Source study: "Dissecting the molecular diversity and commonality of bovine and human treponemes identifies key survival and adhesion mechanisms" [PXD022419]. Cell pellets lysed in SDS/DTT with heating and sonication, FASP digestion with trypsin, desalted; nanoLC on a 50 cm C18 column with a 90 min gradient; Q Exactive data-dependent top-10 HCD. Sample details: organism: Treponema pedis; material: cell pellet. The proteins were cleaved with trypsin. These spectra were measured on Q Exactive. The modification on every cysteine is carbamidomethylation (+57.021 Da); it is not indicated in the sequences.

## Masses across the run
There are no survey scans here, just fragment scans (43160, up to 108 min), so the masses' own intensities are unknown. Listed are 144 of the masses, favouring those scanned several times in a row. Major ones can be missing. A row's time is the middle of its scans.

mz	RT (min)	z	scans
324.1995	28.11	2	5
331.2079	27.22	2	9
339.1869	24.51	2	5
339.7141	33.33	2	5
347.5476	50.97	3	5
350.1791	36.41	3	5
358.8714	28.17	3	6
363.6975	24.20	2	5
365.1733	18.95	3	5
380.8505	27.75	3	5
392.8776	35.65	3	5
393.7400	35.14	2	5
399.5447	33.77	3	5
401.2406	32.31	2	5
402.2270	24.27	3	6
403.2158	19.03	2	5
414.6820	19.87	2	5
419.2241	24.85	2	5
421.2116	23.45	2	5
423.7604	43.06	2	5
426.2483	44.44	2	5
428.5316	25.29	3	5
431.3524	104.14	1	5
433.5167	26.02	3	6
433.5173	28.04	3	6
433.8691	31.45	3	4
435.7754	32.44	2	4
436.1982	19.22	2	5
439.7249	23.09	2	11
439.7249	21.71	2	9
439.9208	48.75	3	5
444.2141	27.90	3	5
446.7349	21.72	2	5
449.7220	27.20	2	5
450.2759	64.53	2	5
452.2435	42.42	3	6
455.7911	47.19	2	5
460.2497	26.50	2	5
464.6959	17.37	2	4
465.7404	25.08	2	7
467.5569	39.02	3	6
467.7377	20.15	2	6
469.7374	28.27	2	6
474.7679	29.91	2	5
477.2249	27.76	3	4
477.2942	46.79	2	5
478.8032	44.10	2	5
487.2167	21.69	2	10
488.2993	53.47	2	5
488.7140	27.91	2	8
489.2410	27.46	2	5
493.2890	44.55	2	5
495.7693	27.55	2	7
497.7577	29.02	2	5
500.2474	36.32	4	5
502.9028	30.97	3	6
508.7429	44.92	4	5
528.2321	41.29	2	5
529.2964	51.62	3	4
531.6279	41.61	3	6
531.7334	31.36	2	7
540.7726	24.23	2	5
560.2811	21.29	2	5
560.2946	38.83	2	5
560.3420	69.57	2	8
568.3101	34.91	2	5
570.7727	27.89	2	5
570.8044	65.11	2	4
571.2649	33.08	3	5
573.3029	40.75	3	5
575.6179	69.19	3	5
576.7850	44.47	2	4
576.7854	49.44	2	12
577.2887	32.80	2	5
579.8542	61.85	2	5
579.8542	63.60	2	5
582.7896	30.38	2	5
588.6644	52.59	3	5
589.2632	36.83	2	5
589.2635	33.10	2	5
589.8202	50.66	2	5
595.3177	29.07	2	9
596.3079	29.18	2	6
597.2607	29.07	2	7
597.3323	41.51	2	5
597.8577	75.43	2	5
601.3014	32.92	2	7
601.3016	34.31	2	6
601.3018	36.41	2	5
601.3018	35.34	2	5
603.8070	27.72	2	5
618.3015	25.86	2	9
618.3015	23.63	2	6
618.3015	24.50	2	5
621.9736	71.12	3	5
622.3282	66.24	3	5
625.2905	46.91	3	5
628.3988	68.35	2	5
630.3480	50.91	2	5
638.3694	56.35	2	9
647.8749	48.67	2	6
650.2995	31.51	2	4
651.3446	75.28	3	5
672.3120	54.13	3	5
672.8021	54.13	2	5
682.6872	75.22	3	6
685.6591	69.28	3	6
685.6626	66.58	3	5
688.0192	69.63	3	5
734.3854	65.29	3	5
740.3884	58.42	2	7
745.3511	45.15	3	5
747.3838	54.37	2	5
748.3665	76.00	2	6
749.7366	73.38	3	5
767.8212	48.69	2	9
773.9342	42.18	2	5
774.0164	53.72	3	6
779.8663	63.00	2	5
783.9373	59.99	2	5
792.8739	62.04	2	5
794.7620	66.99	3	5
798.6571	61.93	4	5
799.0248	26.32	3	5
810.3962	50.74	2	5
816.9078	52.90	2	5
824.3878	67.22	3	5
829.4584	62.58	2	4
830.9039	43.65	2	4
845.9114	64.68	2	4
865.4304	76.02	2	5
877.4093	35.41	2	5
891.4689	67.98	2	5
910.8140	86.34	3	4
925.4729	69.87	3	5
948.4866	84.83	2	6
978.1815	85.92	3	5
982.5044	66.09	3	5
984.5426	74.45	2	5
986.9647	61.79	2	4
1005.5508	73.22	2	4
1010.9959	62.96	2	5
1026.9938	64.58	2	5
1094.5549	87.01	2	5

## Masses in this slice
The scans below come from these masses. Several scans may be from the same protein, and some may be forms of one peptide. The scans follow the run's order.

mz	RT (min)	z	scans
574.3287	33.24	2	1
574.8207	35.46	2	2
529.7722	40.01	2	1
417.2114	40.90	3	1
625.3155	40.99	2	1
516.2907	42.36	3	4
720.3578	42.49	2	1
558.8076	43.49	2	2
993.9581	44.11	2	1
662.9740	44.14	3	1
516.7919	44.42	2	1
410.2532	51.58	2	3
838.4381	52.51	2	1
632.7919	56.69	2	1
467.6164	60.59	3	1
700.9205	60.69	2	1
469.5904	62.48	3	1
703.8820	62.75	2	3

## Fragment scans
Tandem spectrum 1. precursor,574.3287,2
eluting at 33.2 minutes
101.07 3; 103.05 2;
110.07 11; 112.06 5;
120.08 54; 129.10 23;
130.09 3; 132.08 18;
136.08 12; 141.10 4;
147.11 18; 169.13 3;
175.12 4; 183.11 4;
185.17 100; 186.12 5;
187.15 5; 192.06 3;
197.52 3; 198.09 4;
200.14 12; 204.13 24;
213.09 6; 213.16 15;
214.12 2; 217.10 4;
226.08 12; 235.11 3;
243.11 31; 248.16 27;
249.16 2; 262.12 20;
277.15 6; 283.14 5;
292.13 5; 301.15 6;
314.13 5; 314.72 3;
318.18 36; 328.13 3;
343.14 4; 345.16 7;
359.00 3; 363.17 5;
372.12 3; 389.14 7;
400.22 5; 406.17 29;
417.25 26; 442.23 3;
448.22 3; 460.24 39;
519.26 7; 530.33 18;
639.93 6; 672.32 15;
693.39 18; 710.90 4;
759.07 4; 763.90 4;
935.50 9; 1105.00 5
Annotated peaks: {"101.07": "immonium Q", "129.10": "y1-H2O", "130.09": "y1-NH3", "136.08": "immonium Y", "147.11": "y1", "185.17": "a2", "186.12": "y2-H2O", "204.13": "y2", "213.16": "b2", "301.15": "y3-NH3", "318.18": "y3", "400.22": "y4-NH3", "406.17": "internal NQY", "417.25": "y4", "519.26": "internal INQY", "530.33": "y5", "693.39": "y6", "935.50": "y8"}
Match: VINQYLVNGK
Chance of being right: 0.99

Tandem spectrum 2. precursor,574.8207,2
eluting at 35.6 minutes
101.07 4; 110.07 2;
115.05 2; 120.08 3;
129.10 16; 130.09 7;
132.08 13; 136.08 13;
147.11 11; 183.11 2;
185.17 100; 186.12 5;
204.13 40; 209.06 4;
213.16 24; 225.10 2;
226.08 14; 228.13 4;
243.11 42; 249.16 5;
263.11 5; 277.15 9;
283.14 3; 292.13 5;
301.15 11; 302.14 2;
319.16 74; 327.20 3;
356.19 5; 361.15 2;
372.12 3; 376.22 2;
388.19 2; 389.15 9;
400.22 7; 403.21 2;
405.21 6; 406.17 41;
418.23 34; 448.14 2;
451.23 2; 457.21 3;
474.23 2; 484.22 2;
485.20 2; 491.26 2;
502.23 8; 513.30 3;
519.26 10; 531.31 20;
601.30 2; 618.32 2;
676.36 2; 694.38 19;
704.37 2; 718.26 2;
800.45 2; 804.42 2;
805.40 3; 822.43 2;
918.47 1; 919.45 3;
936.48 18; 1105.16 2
Relative to scan 1, this peptide measures about 0.98 Da heavier. The peaks in common include scan 1's b2, y1 and y2. Moved by the same mass: scan 1's y3 to 319.16, y4 to 418.23, y5 to 531.31, y6 to 694.38, y8 to 936.48.
Annotated peaks: {"101.07": "immonium Q", "129.10": "y1-H2O", "130.09": "y1-NH3", "136.08": "immonium Y", "147.11": "y1", "185.17": "a2", "186.12": "y2-H2O", "204.13": "y2", "213.16": "b2", "228.13": "internal IN", "243.11": "internal NQ", "249.16": "internal YL-CO", "277.15": "internal YL", "292.13": "internal QY", "301.15": "y3-H2O", "302.14": "y3-NH3", "319.16": "y3", "327.20": "b3", "356.19": "internal INQ", "376.22": "internal YLV", "400.22": "y4-H2O", "403.21": "y7-NH3++", "405.21": "internal QYL", "406.17": "internal NQY", "418.23": "y4", "519.26": "internal INQY", "531.31": "y5", "601.30": "b5-NH3", "618.32": "b5", "694.38": "y6", "805.40": "y7-NH3", "822.43": "y7", "919.45": "y8-NH3", "936.48": "y8"}
Match: VINQYLVN[+0.9840]GK
Chance of being right: 0.99

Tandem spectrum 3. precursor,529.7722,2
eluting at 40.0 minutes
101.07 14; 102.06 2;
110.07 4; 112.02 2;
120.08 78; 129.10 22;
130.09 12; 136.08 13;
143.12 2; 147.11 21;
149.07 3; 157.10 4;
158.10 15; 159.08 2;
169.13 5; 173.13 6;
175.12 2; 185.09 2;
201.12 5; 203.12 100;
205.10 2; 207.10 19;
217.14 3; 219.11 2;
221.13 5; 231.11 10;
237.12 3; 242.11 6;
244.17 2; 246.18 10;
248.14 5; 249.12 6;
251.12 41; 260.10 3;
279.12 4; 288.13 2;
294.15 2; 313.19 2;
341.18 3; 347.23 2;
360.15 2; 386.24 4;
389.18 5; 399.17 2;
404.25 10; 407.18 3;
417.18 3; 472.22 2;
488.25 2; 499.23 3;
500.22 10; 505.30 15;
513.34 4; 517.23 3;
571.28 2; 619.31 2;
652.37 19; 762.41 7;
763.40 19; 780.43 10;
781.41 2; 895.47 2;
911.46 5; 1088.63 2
Annotated peaks: {"101.07": "immonium Q", "120.08": "immonium F", "129.10": "y1-H2O", "130.09": "y1-NH3", "147.11": "y1", "159.08": "internal TG", "173.13": "internal TV-CO", "201.12": "internal TV", "221.13": "internal FT-CO", "231.11": "internal FT-H2O", "246.18": "y2", "249.12": "internal FT", "251.12": "a2", "279.12": "b2", "347.23": "y3", "386.24": "y4-H2O", "404.25": "y4", "407.18": "b3", "505.30": "y5", "652.37": "y6", "762.41": "y7-H2O", "763.40": "y7-NH3", "780.43": "y7", "911.46": "y8"}
Match: FMQFTGTVK
Chance of being right: 0.99

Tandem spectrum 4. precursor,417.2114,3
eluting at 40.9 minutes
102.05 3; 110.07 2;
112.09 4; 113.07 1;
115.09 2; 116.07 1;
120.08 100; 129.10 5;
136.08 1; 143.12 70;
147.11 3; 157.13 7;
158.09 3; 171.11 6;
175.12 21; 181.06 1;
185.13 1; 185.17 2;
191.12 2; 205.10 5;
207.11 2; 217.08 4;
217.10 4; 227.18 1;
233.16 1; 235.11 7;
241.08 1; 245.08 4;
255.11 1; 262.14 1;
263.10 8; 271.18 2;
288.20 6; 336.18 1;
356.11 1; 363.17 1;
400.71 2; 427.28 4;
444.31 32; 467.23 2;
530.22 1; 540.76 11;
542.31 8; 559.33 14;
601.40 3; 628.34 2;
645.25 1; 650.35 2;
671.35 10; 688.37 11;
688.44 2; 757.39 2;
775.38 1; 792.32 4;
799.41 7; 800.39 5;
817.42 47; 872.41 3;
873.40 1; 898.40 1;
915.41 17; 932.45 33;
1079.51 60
Annotated peaks: {"102.05": "immonium E", "112.09": "immonium R-NH3", "120.08": "immonium F", "143.12": "a2", "158.09": "y1-NH3", "171.11": "b2", "175.12": "y1", "235.11": "internal FD-CO", "245.08": "internal DE", "263.10": "internal FD", "271.18": "y2-NH3", "288.20": "y2", "336.18": "y5-NH3++", "427.28": "y3-NH3", "444.31": "y3", "530.22": "internal EEDR", "542.31": "y4-NH3", "559.33": "y4", "671.35": "y5-NH3", "688.37": "y5", "799.41": "y6-H2O", "800.39": "y6-NH3", "817.42": "y6", "915.41": "y7-NH3", "932.45": "y7", "1079.51": "y8"}
Match: GLFDEEDRLR
Chance of being right: 0.99

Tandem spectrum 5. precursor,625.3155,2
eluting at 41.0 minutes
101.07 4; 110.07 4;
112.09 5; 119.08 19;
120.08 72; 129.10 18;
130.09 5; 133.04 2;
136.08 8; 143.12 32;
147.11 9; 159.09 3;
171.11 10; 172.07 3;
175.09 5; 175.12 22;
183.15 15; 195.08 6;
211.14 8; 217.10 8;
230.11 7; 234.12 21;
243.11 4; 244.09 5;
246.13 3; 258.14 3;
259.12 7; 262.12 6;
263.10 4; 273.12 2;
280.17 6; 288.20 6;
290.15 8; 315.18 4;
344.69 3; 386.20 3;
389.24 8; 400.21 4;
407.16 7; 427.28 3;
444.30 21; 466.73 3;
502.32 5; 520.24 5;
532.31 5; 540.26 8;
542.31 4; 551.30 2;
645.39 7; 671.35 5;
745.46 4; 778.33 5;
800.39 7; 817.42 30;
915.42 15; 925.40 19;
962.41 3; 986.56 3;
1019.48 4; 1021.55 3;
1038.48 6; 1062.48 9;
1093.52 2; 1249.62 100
Same neutral mass as scan 4, at another charge and at about the same time. Shared peaks include that scan's b2, y1, y2, y3 and y6.
Annotated peaks: {"112.09": "immonium R-NH3", "120.08": "immonium F", "143.12": "a2", "171.11": "b2", "175.12": "y1", "288.20": "y2", "344.69": "y5++", "400.21": "y6-H2O++", "427.28": "y3-NH3", "444.30": "y3", "466.73": "y7++", "540.26": "y8++", "542.31": "y4-NH3", "671.35": "y5-NH3", "800.39": "y6-NH3", "817.42": "y6", "915.42": "y7-NH3", "962.41": "b8", "1062.48": "y8-NH3", "1249.62": "precursor"}
Match: GLFDEEDRLR
Chance of being right: 0.99

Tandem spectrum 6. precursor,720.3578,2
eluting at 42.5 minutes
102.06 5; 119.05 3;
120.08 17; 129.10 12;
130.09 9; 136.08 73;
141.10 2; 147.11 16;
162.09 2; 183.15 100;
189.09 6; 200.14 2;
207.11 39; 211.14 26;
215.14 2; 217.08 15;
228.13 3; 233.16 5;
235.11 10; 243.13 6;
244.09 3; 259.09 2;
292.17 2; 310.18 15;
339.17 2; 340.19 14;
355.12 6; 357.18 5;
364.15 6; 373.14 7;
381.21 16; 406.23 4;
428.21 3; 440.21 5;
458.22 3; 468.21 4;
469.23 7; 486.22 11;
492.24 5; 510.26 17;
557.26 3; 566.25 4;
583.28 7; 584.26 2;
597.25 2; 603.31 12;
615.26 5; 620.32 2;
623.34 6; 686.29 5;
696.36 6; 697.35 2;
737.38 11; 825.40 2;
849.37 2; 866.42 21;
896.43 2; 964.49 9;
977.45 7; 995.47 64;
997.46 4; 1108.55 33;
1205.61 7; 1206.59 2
Annotated peaks: {"102.06": "immonium E", "129.10": "y1-H2O", "130.09": "y1-NH3", "136.08": "immonium Y", "147.11": "y1", "183.15": "internal PI-CO", "200.14": "internal NI-CO", "207.11": "a2", "211.14": "internal PI", "215.14": "internal IE-CO", "228.13": "internal NI", "235.11": "b2", "243.13": "internal IE", "244.09": "internal EN", "259.09": "internal EE", "292.17": "y2-H2O", "310.18": "y2", "339.17": "internal ENI-H2O", "340.19": "internal PIE", "355.12": "internal EEN-H2O", "357.18": "internal ENI", "364.15": "internal EAY", "373.14": "internal EEN", "381.21": "y3", "428.21": "internal NIEA", "469.23": "internal PIEE", "486.22": "internal IEEN", "492.24": "y4-H2O", "510.26": "y4", "583.28": "internal PIEEN", "603.31": "y10++", "623.34": "y5", "696.36": "internal PIEENI", "737.38": "y6", "866.42": "y7", "977.45": "y8-H2O", "995.47": "y8", "1108.55": "y9", "1205.61": "y10"}
Match: YAPIEENIEAYK
Chance of being right: 0.99

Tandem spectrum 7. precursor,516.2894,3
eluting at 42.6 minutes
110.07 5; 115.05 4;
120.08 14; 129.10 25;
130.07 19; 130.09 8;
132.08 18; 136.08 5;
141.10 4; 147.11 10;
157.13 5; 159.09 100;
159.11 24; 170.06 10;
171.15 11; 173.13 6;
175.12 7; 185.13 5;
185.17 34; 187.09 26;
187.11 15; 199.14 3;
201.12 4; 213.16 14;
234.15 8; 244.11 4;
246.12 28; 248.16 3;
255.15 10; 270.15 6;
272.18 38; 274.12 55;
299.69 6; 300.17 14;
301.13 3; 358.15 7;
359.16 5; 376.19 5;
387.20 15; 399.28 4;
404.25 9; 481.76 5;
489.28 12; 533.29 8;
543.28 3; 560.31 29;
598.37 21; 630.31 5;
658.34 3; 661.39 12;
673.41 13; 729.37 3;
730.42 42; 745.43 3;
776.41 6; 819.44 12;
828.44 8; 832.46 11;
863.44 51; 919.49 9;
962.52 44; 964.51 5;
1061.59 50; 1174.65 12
Annotated peaks: {"129.10": "y1-H2O", "130.09": "y1-NH3", "147.11": "y1", "159.09": "immonium W", "159.11": "a2", "187.11": "b2", "234.15": "y2", "387.20": "internal SWI", "404.25": "y4", "481.76": "y9++", "533.29": "y5", "661.39": "y6", "776.41": "y7", "863.44": "y8", "962.52": "y9", "1061.59": "y10", "1174.65": "y11"}
Match: VSWIVVSDKEGLSK
Chance of being right: 0.99
Looks chimeric with: GGWGLAINSR (2+, m/z 515.78): b2 115.05, y1 175.12, b3 301.13, y3 376.19, y4 489.28, y5 560.31, y7 730.42

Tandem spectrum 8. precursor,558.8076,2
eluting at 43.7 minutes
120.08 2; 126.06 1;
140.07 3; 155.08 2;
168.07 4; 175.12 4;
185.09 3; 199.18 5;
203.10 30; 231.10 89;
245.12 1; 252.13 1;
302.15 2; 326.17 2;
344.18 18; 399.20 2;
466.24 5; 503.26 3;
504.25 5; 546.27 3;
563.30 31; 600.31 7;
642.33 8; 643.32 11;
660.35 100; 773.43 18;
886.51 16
Annotated peaks: {"120.08": "immonium F", "203.10": "a2", "231.10": "b2", "326.17": "b3-H2O", "344.18": "b3", "546.27": "y4", "773.43": "y6", "886.51": "y7"}
Match: ETIKVFHDK
Chance of being right: 0.98

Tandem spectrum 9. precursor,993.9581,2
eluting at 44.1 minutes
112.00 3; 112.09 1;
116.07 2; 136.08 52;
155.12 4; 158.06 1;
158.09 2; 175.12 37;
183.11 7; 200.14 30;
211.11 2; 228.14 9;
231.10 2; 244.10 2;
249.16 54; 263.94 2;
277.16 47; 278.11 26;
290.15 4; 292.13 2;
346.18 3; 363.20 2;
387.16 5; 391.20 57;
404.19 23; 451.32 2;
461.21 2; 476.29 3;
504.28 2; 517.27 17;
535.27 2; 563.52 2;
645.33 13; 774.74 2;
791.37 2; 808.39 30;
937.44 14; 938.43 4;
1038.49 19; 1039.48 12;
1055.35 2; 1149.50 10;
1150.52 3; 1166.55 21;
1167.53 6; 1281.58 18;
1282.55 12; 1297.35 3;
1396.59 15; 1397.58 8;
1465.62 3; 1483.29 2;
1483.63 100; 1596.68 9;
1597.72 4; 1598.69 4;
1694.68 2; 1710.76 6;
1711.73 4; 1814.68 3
Annotated peaks: {"112.09": "immonium R-NH3", "136.08": "immonium Y", "158.09": "y1-NH3", "175.12": "y1", "200.14": "internal NI-CO", "228.14": "internal NI", "231.10": "internal TE", "244.10": "internal DQ", "249.16": "a2", "277.16": "b2", "278.11": "internal YN", "290.15": "y2", "292.13": "internal YQ", "363.20": "a3", "387.16": "y3-NH3", "391.20": "b3", "404.19": "y3", "476.29": "a4", "504.28": "b4", "517.27": "y4", "645.33": "y5", "791.37": "y6-NH3", "808.39": "y6", "937.44": "y7", "1038.49": "y8", "1149.50": "y9-NH3", "1166.55": "y9", "1281.58": "y10", "1396.59": "y11", "1465.62": "y12-H2O", "1483.63": "y12", "1710.76": "y14"}
Match: LYNISDDQTEYQINDR
Chance of being right: 0.99

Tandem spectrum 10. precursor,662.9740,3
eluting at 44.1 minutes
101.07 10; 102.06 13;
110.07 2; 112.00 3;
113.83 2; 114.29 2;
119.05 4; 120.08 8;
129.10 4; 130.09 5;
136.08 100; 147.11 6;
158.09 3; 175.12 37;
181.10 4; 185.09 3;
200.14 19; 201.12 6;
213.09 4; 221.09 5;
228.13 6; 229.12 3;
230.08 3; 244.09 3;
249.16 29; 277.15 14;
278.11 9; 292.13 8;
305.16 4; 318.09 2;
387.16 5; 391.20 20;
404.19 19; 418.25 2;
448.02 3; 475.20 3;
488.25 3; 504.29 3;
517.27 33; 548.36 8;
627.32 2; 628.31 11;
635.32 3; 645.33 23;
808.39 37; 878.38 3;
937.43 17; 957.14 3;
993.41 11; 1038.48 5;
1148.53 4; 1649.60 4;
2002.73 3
Same neutral mass as scan 9, at another charge and at about the same time. Recurring here: scan 9's b4, y1, y3, y4, y5, y6, y7 and y8.
Annotated peaks: {"101.07": "immonium Q", "102.06": "immonium E", "136.08": "immonium Y", "158.09": "y1-NH3", "175.12": "y1", "200.14": "internal NI-CO", "201.12": "internal IS", "228.13": "internal NI", "230.08": "internal ND", "244.09": "internal DQ", "249.16": "a2", "277.15": "b2", "278.11": "internal YN", "292.13": "internal YQ", "318.09": "internal SDD", "387.16": "y3-NH3", "391.20": "b3", "404.19": "y3", "504.29": "b4", "517.27": "y4", "627.32": "y5-H2O", "628.31": "y5-NH3", "645.33": "y5", "808.39": "y6", "937.43": "y7", "1038.48": "y8", "1148.53": "y9-H2O"}
Match: LYNISDDQTEYQINDR
Chance of being right: 0.99

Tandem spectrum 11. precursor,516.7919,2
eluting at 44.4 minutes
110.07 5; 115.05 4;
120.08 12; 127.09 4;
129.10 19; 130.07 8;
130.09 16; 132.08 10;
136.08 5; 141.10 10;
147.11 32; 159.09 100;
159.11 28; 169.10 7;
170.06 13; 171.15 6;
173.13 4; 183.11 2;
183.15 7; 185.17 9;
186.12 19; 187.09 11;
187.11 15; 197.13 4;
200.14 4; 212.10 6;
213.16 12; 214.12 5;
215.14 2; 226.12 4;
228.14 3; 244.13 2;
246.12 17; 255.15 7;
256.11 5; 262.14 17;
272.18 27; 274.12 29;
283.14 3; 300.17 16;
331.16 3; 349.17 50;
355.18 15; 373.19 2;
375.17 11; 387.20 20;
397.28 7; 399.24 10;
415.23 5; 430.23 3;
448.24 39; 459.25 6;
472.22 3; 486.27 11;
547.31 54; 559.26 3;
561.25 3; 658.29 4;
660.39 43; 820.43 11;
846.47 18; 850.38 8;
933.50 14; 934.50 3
Against scan 7, the neutral mass is about 514.28 Da lighter. The peaks in common include that scan's b2 and y1. Shifted by that mass: scan 7's y7 to 262.14 (y2 here), y8 to 349.17 (y3 here), y9 to 448.24 (y4 here), y10 to 547.31 (y5 here), y11 to 660.39 (y6 here).
Annotated peaks: {"129.10": "y1-H2O", "130.09": "y1-NH3", "147.11": "y1", "159.09": "immonium W", "159.11": "a2", "169.10": "b2-H2O", "185.17": "internal IV-CO", "187.11": "b2", "213.16": "internal IV", "244.13": "y2-H2O", "246.12": "internal SW-CO", "256.11": "internal SW-H2O", "262.14": "y2", "272.18": "internal WI-CO", "274.12": "internal SW", "300.17": "internal WI", "331.16": "y3-H2O", "349.17": "y3", "355.18": "b3-H2O", "373.19": "b3", "387.20": "internal SWI", "399.24": "internal WIV", "415.23": "y7-NH3++", "430.23": "y4-H2O", "448.24": "y4", "486.27": "b4", "547.31": "y5", "660.39": "y6", "846.47": "y7", "933.50": "y8"}
Match: VSWIVVSDK
Chance of being right: 0.99

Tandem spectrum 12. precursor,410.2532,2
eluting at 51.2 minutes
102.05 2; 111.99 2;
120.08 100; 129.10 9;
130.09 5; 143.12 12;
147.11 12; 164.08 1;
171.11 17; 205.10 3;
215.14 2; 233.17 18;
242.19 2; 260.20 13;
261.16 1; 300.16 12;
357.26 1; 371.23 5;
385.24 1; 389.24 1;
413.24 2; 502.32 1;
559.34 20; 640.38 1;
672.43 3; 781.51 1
Annotated peaks: {"102.05": "immonium E", "120.08": "immonium F", "129.10": "y1-H2O", "130.09": "y1-NH3", "143.12": "internal LG-CO", "147.11": "y1", "171.11": "internal LG", "233.17": "a2", "242.19": "y2-H2O", "260.20": "y2", "261.16": "b2", "300.16": "internal GLE", "371.23": "y3-H2O", "389.24": "y3", "413.24": "internal LGLE", "502.32": "y4", "559.34": "y5", "672.43": "y6"}
Match: FLGLELK
Chance of being right: 0.99

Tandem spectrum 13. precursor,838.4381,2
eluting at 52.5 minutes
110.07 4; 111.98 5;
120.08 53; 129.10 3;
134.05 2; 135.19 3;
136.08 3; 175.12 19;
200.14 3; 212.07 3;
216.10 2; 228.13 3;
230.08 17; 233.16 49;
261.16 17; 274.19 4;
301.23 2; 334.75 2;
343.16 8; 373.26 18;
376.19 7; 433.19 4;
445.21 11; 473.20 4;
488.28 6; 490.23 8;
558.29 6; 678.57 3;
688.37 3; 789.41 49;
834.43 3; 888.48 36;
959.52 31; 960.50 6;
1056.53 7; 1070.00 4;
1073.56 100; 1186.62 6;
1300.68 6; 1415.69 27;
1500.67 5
Annotated peaks: {"120.08": "immonium F", "175.12": "y1", "200.14": "internal NI-CO", "228.13": "internal NI", "230.08": "internal DN", "233.16": "a2", "261.16": "b2", "274.19": "y2", "343.16": "internal IDN", "373.26": "y3", "376.19": "b3", "473.20": "b4-NH3", "488.28": "y4", "490.23": "b4", "688.37": "y6", "789.41": "y7", "888.48": "y8", "959.52": "y9", "1056.53": "y10-NH3", "1073.56": "y10", "1300.68": "y12"}
Match: FIDNINAVTAEDVVR
Chance of being right: 0.99

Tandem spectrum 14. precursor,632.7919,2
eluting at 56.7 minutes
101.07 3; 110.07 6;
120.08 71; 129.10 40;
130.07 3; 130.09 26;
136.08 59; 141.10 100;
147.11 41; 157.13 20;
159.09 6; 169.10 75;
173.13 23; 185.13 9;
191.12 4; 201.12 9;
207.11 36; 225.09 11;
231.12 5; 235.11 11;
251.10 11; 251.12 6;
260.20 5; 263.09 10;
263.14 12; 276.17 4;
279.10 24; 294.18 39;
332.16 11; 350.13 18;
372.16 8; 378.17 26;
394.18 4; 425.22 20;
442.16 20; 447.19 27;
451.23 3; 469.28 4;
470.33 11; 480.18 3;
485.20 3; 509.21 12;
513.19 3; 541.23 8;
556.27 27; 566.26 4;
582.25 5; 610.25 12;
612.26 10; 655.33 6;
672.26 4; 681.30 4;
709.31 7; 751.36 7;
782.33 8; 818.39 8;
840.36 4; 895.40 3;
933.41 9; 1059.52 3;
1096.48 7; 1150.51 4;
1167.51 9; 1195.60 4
Annotated peaks: {"120.08": "immonium F", "129.10": "y1-H2O", "130.09": "y1-NH3", "136.08": "immonium Y", "141.10": "a2", "147.11": "y1", "169.10": "b2", "207.11": "internal AY-CO", "231.12": "internal VM", "235.11": "internal AY", "263.09": "internal MM", "263.14": "internal YV", "276.17": "y2-H2O", "279.10": "internal YD", "294.18": "y2", "332.16": "b3", "350.13": "internal AYD", "378.17": "internal DYV", "394.18": "internal YVM", "425.22": "y3", "442.16": "internal YDY", "447.19": "b4", "509.21": "internal DYVM", "541.23": "internal YDYV", "556.27": "y4", "582.25": "a5", "610.25": "b5", "655.33": "y5", "709.31": "b6", "818.39": "y6", "840.36": "b7", "933.41": "y7", "1096.48": "y8", "1150.51": "y9-NH3", "1167.51": "y9"}
Match: PAYDYVMMFK
Chance of being right: 0.99

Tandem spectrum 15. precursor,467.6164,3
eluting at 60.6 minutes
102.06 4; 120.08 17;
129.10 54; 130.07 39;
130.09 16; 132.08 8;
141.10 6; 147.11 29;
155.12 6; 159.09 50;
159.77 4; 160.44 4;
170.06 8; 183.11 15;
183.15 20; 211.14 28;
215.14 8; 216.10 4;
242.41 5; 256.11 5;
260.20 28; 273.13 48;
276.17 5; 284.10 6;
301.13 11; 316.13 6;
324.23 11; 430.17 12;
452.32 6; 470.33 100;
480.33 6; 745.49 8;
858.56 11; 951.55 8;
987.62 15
Annotated peaks: {"120.08": "immonium F", "129.10": "y1-H2O", "130.09": "y1-NH3", "147.11": "y1", "159.09": "immonium W", "183.15": "internal PL-CO", "211.14": "internal PL", "260.20": "y2", "273.13": "internal NW-CO", "301.13": "internal NW", "324.23": "internal PLL", "430.17": "internal NWE", "452.32": "y4-H2O", "470.33": "y4", "745.49": "y6", "858.56": "y7", "987.62": "y8"}
Match: INWEIFKPLLK
Chance of being right: 0.99

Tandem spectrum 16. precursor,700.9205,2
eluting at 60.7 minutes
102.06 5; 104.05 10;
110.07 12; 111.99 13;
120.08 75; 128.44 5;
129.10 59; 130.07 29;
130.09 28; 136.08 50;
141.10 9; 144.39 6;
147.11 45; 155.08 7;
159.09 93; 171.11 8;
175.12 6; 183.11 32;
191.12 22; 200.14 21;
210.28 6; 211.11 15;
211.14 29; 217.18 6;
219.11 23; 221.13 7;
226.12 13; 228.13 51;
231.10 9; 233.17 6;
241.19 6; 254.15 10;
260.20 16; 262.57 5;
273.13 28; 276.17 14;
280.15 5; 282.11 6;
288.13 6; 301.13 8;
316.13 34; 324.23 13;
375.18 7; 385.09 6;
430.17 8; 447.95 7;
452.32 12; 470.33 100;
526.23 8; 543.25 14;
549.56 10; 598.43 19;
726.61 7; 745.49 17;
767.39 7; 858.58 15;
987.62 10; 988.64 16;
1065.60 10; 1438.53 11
The same neutral mass as scan 15, in a different charge state and at about the same time. Recurring here: scan 15's y1, y2, y4, y6, y7 and y8.
Annotated peaks: {"102.06": "immonium E", "120.08": "immonium F", "129.10": "y1-H2O", "130.09": "y1-NH3", "147.11": "y1", "159.09": "immonium W", "200.14": "a2", "211.11": "b2-NH3", "211.14": "internal PL", "228.13": "b2", "260.20": "y2", "273.13": "internal NW-CO", "276.17": "internal FK", "288.13": "internal WE-CO", "301.13": "internal NW", "316.13": "internal WE", "324.23": "internal PLL", "430.17": "internal NWE", "452.32": "y4-H2O", "470.33": "y4", "526.23": "b4-NH3", "543.25": "b4", "598.43": "y5", "745.49": "y6", "858.58": "y7", "987.62": "y8"}
Match: INWEIFKPLLK
Chance of being right: 0.99

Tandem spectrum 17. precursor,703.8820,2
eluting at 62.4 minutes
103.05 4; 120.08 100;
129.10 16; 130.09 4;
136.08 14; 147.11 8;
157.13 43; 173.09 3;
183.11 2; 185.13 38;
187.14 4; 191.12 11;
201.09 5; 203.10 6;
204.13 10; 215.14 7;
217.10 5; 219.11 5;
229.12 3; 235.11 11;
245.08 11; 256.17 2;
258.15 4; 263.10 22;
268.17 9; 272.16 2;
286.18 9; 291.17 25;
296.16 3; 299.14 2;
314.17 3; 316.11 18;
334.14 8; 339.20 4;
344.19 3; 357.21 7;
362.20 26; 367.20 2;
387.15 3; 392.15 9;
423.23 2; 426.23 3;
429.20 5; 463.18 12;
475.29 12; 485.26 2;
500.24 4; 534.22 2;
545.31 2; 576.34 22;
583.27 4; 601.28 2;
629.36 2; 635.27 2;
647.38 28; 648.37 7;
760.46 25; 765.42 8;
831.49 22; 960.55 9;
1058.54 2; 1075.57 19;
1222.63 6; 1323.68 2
Annotated peaks: {"120.08": "immonium F", "129.10": "y1-H2O", "130.09": "y1-NH3", "147.11": "y1", "157.13": "a2", "173.09": "internal AT", "185.13": "b2", "187.14": "internal TL-CO", "191.12": "internal AF-CO", "201.09": "internal EA", "204.13": "y2", "215.14": "internal TL", "219.11": "internal AF", "235.11": "internal FD-CO", "245.08": "internal DE", "256.17": "internal AIA", "263.10": "internal FD", "268.17": "internal IAT-H2O", "272.16": "internal LAS", "286.18": "internal IAT", "291.17": "y3", "296.16": "internal EAI-H2O", "314.17": "internal EAI", "316.11": "internal DEA", "334.14": "internal AFD", "344.19": "y4-H2O", "357.21": "internal AIAT", "362.20": "y4", "392.15": "internal FDE", "429.20": "internal DEAI", "463.18": "internal AFDE", "475.29": "y5", "576.34": "y6", "629.36": "y7-H2O", "647.38": "y7", "760.46": "y8", "831.49": "y9", "960.55": "y10", "1058.54": "y11-NH3", "1075.57": "y11", "1222.63": "y12"}
Match: LAFDEAIATLASGK
Chance of being right: 0.99

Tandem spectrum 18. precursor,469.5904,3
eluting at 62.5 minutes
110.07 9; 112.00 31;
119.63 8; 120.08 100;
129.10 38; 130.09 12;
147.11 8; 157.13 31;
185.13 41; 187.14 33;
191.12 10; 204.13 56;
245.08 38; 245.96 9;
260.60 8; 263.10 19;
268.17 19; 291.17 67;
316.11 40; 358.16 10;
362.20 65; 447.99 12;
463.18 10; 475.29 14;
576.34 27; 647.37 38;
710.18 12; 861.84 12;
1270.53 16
Same neutral mass as scan 17, in a different charge state and at about the same time. Recurring here: scan 17's b2, y1, y2, y3, y4, y5, y6 and y7.
Annotated peaks: {"120.08": "immonium F", "129.10": "y1-H2O", "130.09": "y1-NH3", "147.11": "y1", "157.13": "a2", "185.13": "b2", "204.13": "y2", "245.08": "internal DE", "263.10": "internal FD", "291.17": "y3", "316.11": "internal DEA", "362.20": "y4", "463.18": "internal AFDE", "475.29": "y5", "576.34": "y6", "647.37": "y7"}
Match: LAFDEAIATLASGK
Chance of being right: 0.99

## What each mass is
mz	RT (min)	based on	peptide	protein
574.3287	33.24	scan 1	VINQYLVNGK	Peptidase M16 domain-containing protein (S5ZSN0)
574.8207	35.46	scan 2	VINQYLVN[+0.9840]GK	Peptidase M16 domain-containing protein (S5ZSN0)
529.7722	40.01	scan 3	FMQFTGTVK	Peptidase M16 domain-containing protein (S5ZSN0)
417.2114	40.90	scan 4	GLFDEEDRLR	IS5 family transposase (A0AAE6IUQ3)
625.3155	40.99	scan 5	GLFDEEDRLR	IS5 family transposase (A0AAE6IUQ3)
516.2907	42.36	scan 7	VSWIVVSDKEGLSK	Peptidase M16 domain-containing protein (S5ZSN0)
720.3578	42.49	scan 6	YAPIEENIEAYK	Peptidase M16 domain-containing protein (S5ZSN0)
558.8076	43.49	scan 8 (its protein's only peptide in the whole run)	ETIKVFHDK	Uncharacterized protein (A0A1H9D1Y9) (rests on one peptide)
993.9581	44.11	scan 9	LYNISDDQTEYQINDR	IS5 family transposase (A0AAE6IUQ3)
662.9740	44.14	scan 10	LYNISDDQTEYQINDR	IS5 family transposase (A0AAE6IUQ3)
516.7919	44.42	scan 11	VSWIVVSDK	Peptidase M16 domain-containing protein (S5ZSN0)
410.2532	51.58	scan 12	FLGLELK	IS5 family transposase (A0AAE6IUQ3)
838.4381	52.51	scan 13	FIDNINAVTAEDVVR	Peptidase M16 domain-containing protein (S5ZSN0)
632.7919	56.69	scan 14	PAYDYVMMFK	IS5 family transposase (A0AAE6IUQ3)
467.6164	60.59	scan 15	INWEIFKPLLK	IS5 family transposase (A0AAE6IUQ3)
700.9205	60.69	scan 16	INWEIFKPLLK	IS5 family transposase (A0AAE6IUQ3)
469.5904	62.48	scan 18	LAFDEAIATLASGK	Peptidase M16 domain-containing protein (S5ZSN0)
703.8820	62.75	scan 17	LAFDEAIATLASGK	Peptidase M16 domain-containing protein (S5ZSN0)

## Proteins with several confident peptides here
- Scans 1, 2, 3, 6, 7, 11, 13, 17 and 18: 7 peptides of Peptidase M16 domain-containing protein (TPE_0594, S5ZSN0, Treponema pedis). These scans cover residues 353-366, 390-401, 438-476 and 482-490 of its 491 residues.
- Scans 4, 5, 9, 10, 12, 14, 15 and 16: 5 peptides of IS5 family transposase (FUT82_11500, A0AAE6IUQ3, Treponema phagedenis). These scans cover residues 5-14, 30-40, 54-63, 70-85 and 91-97 of its 340 residues.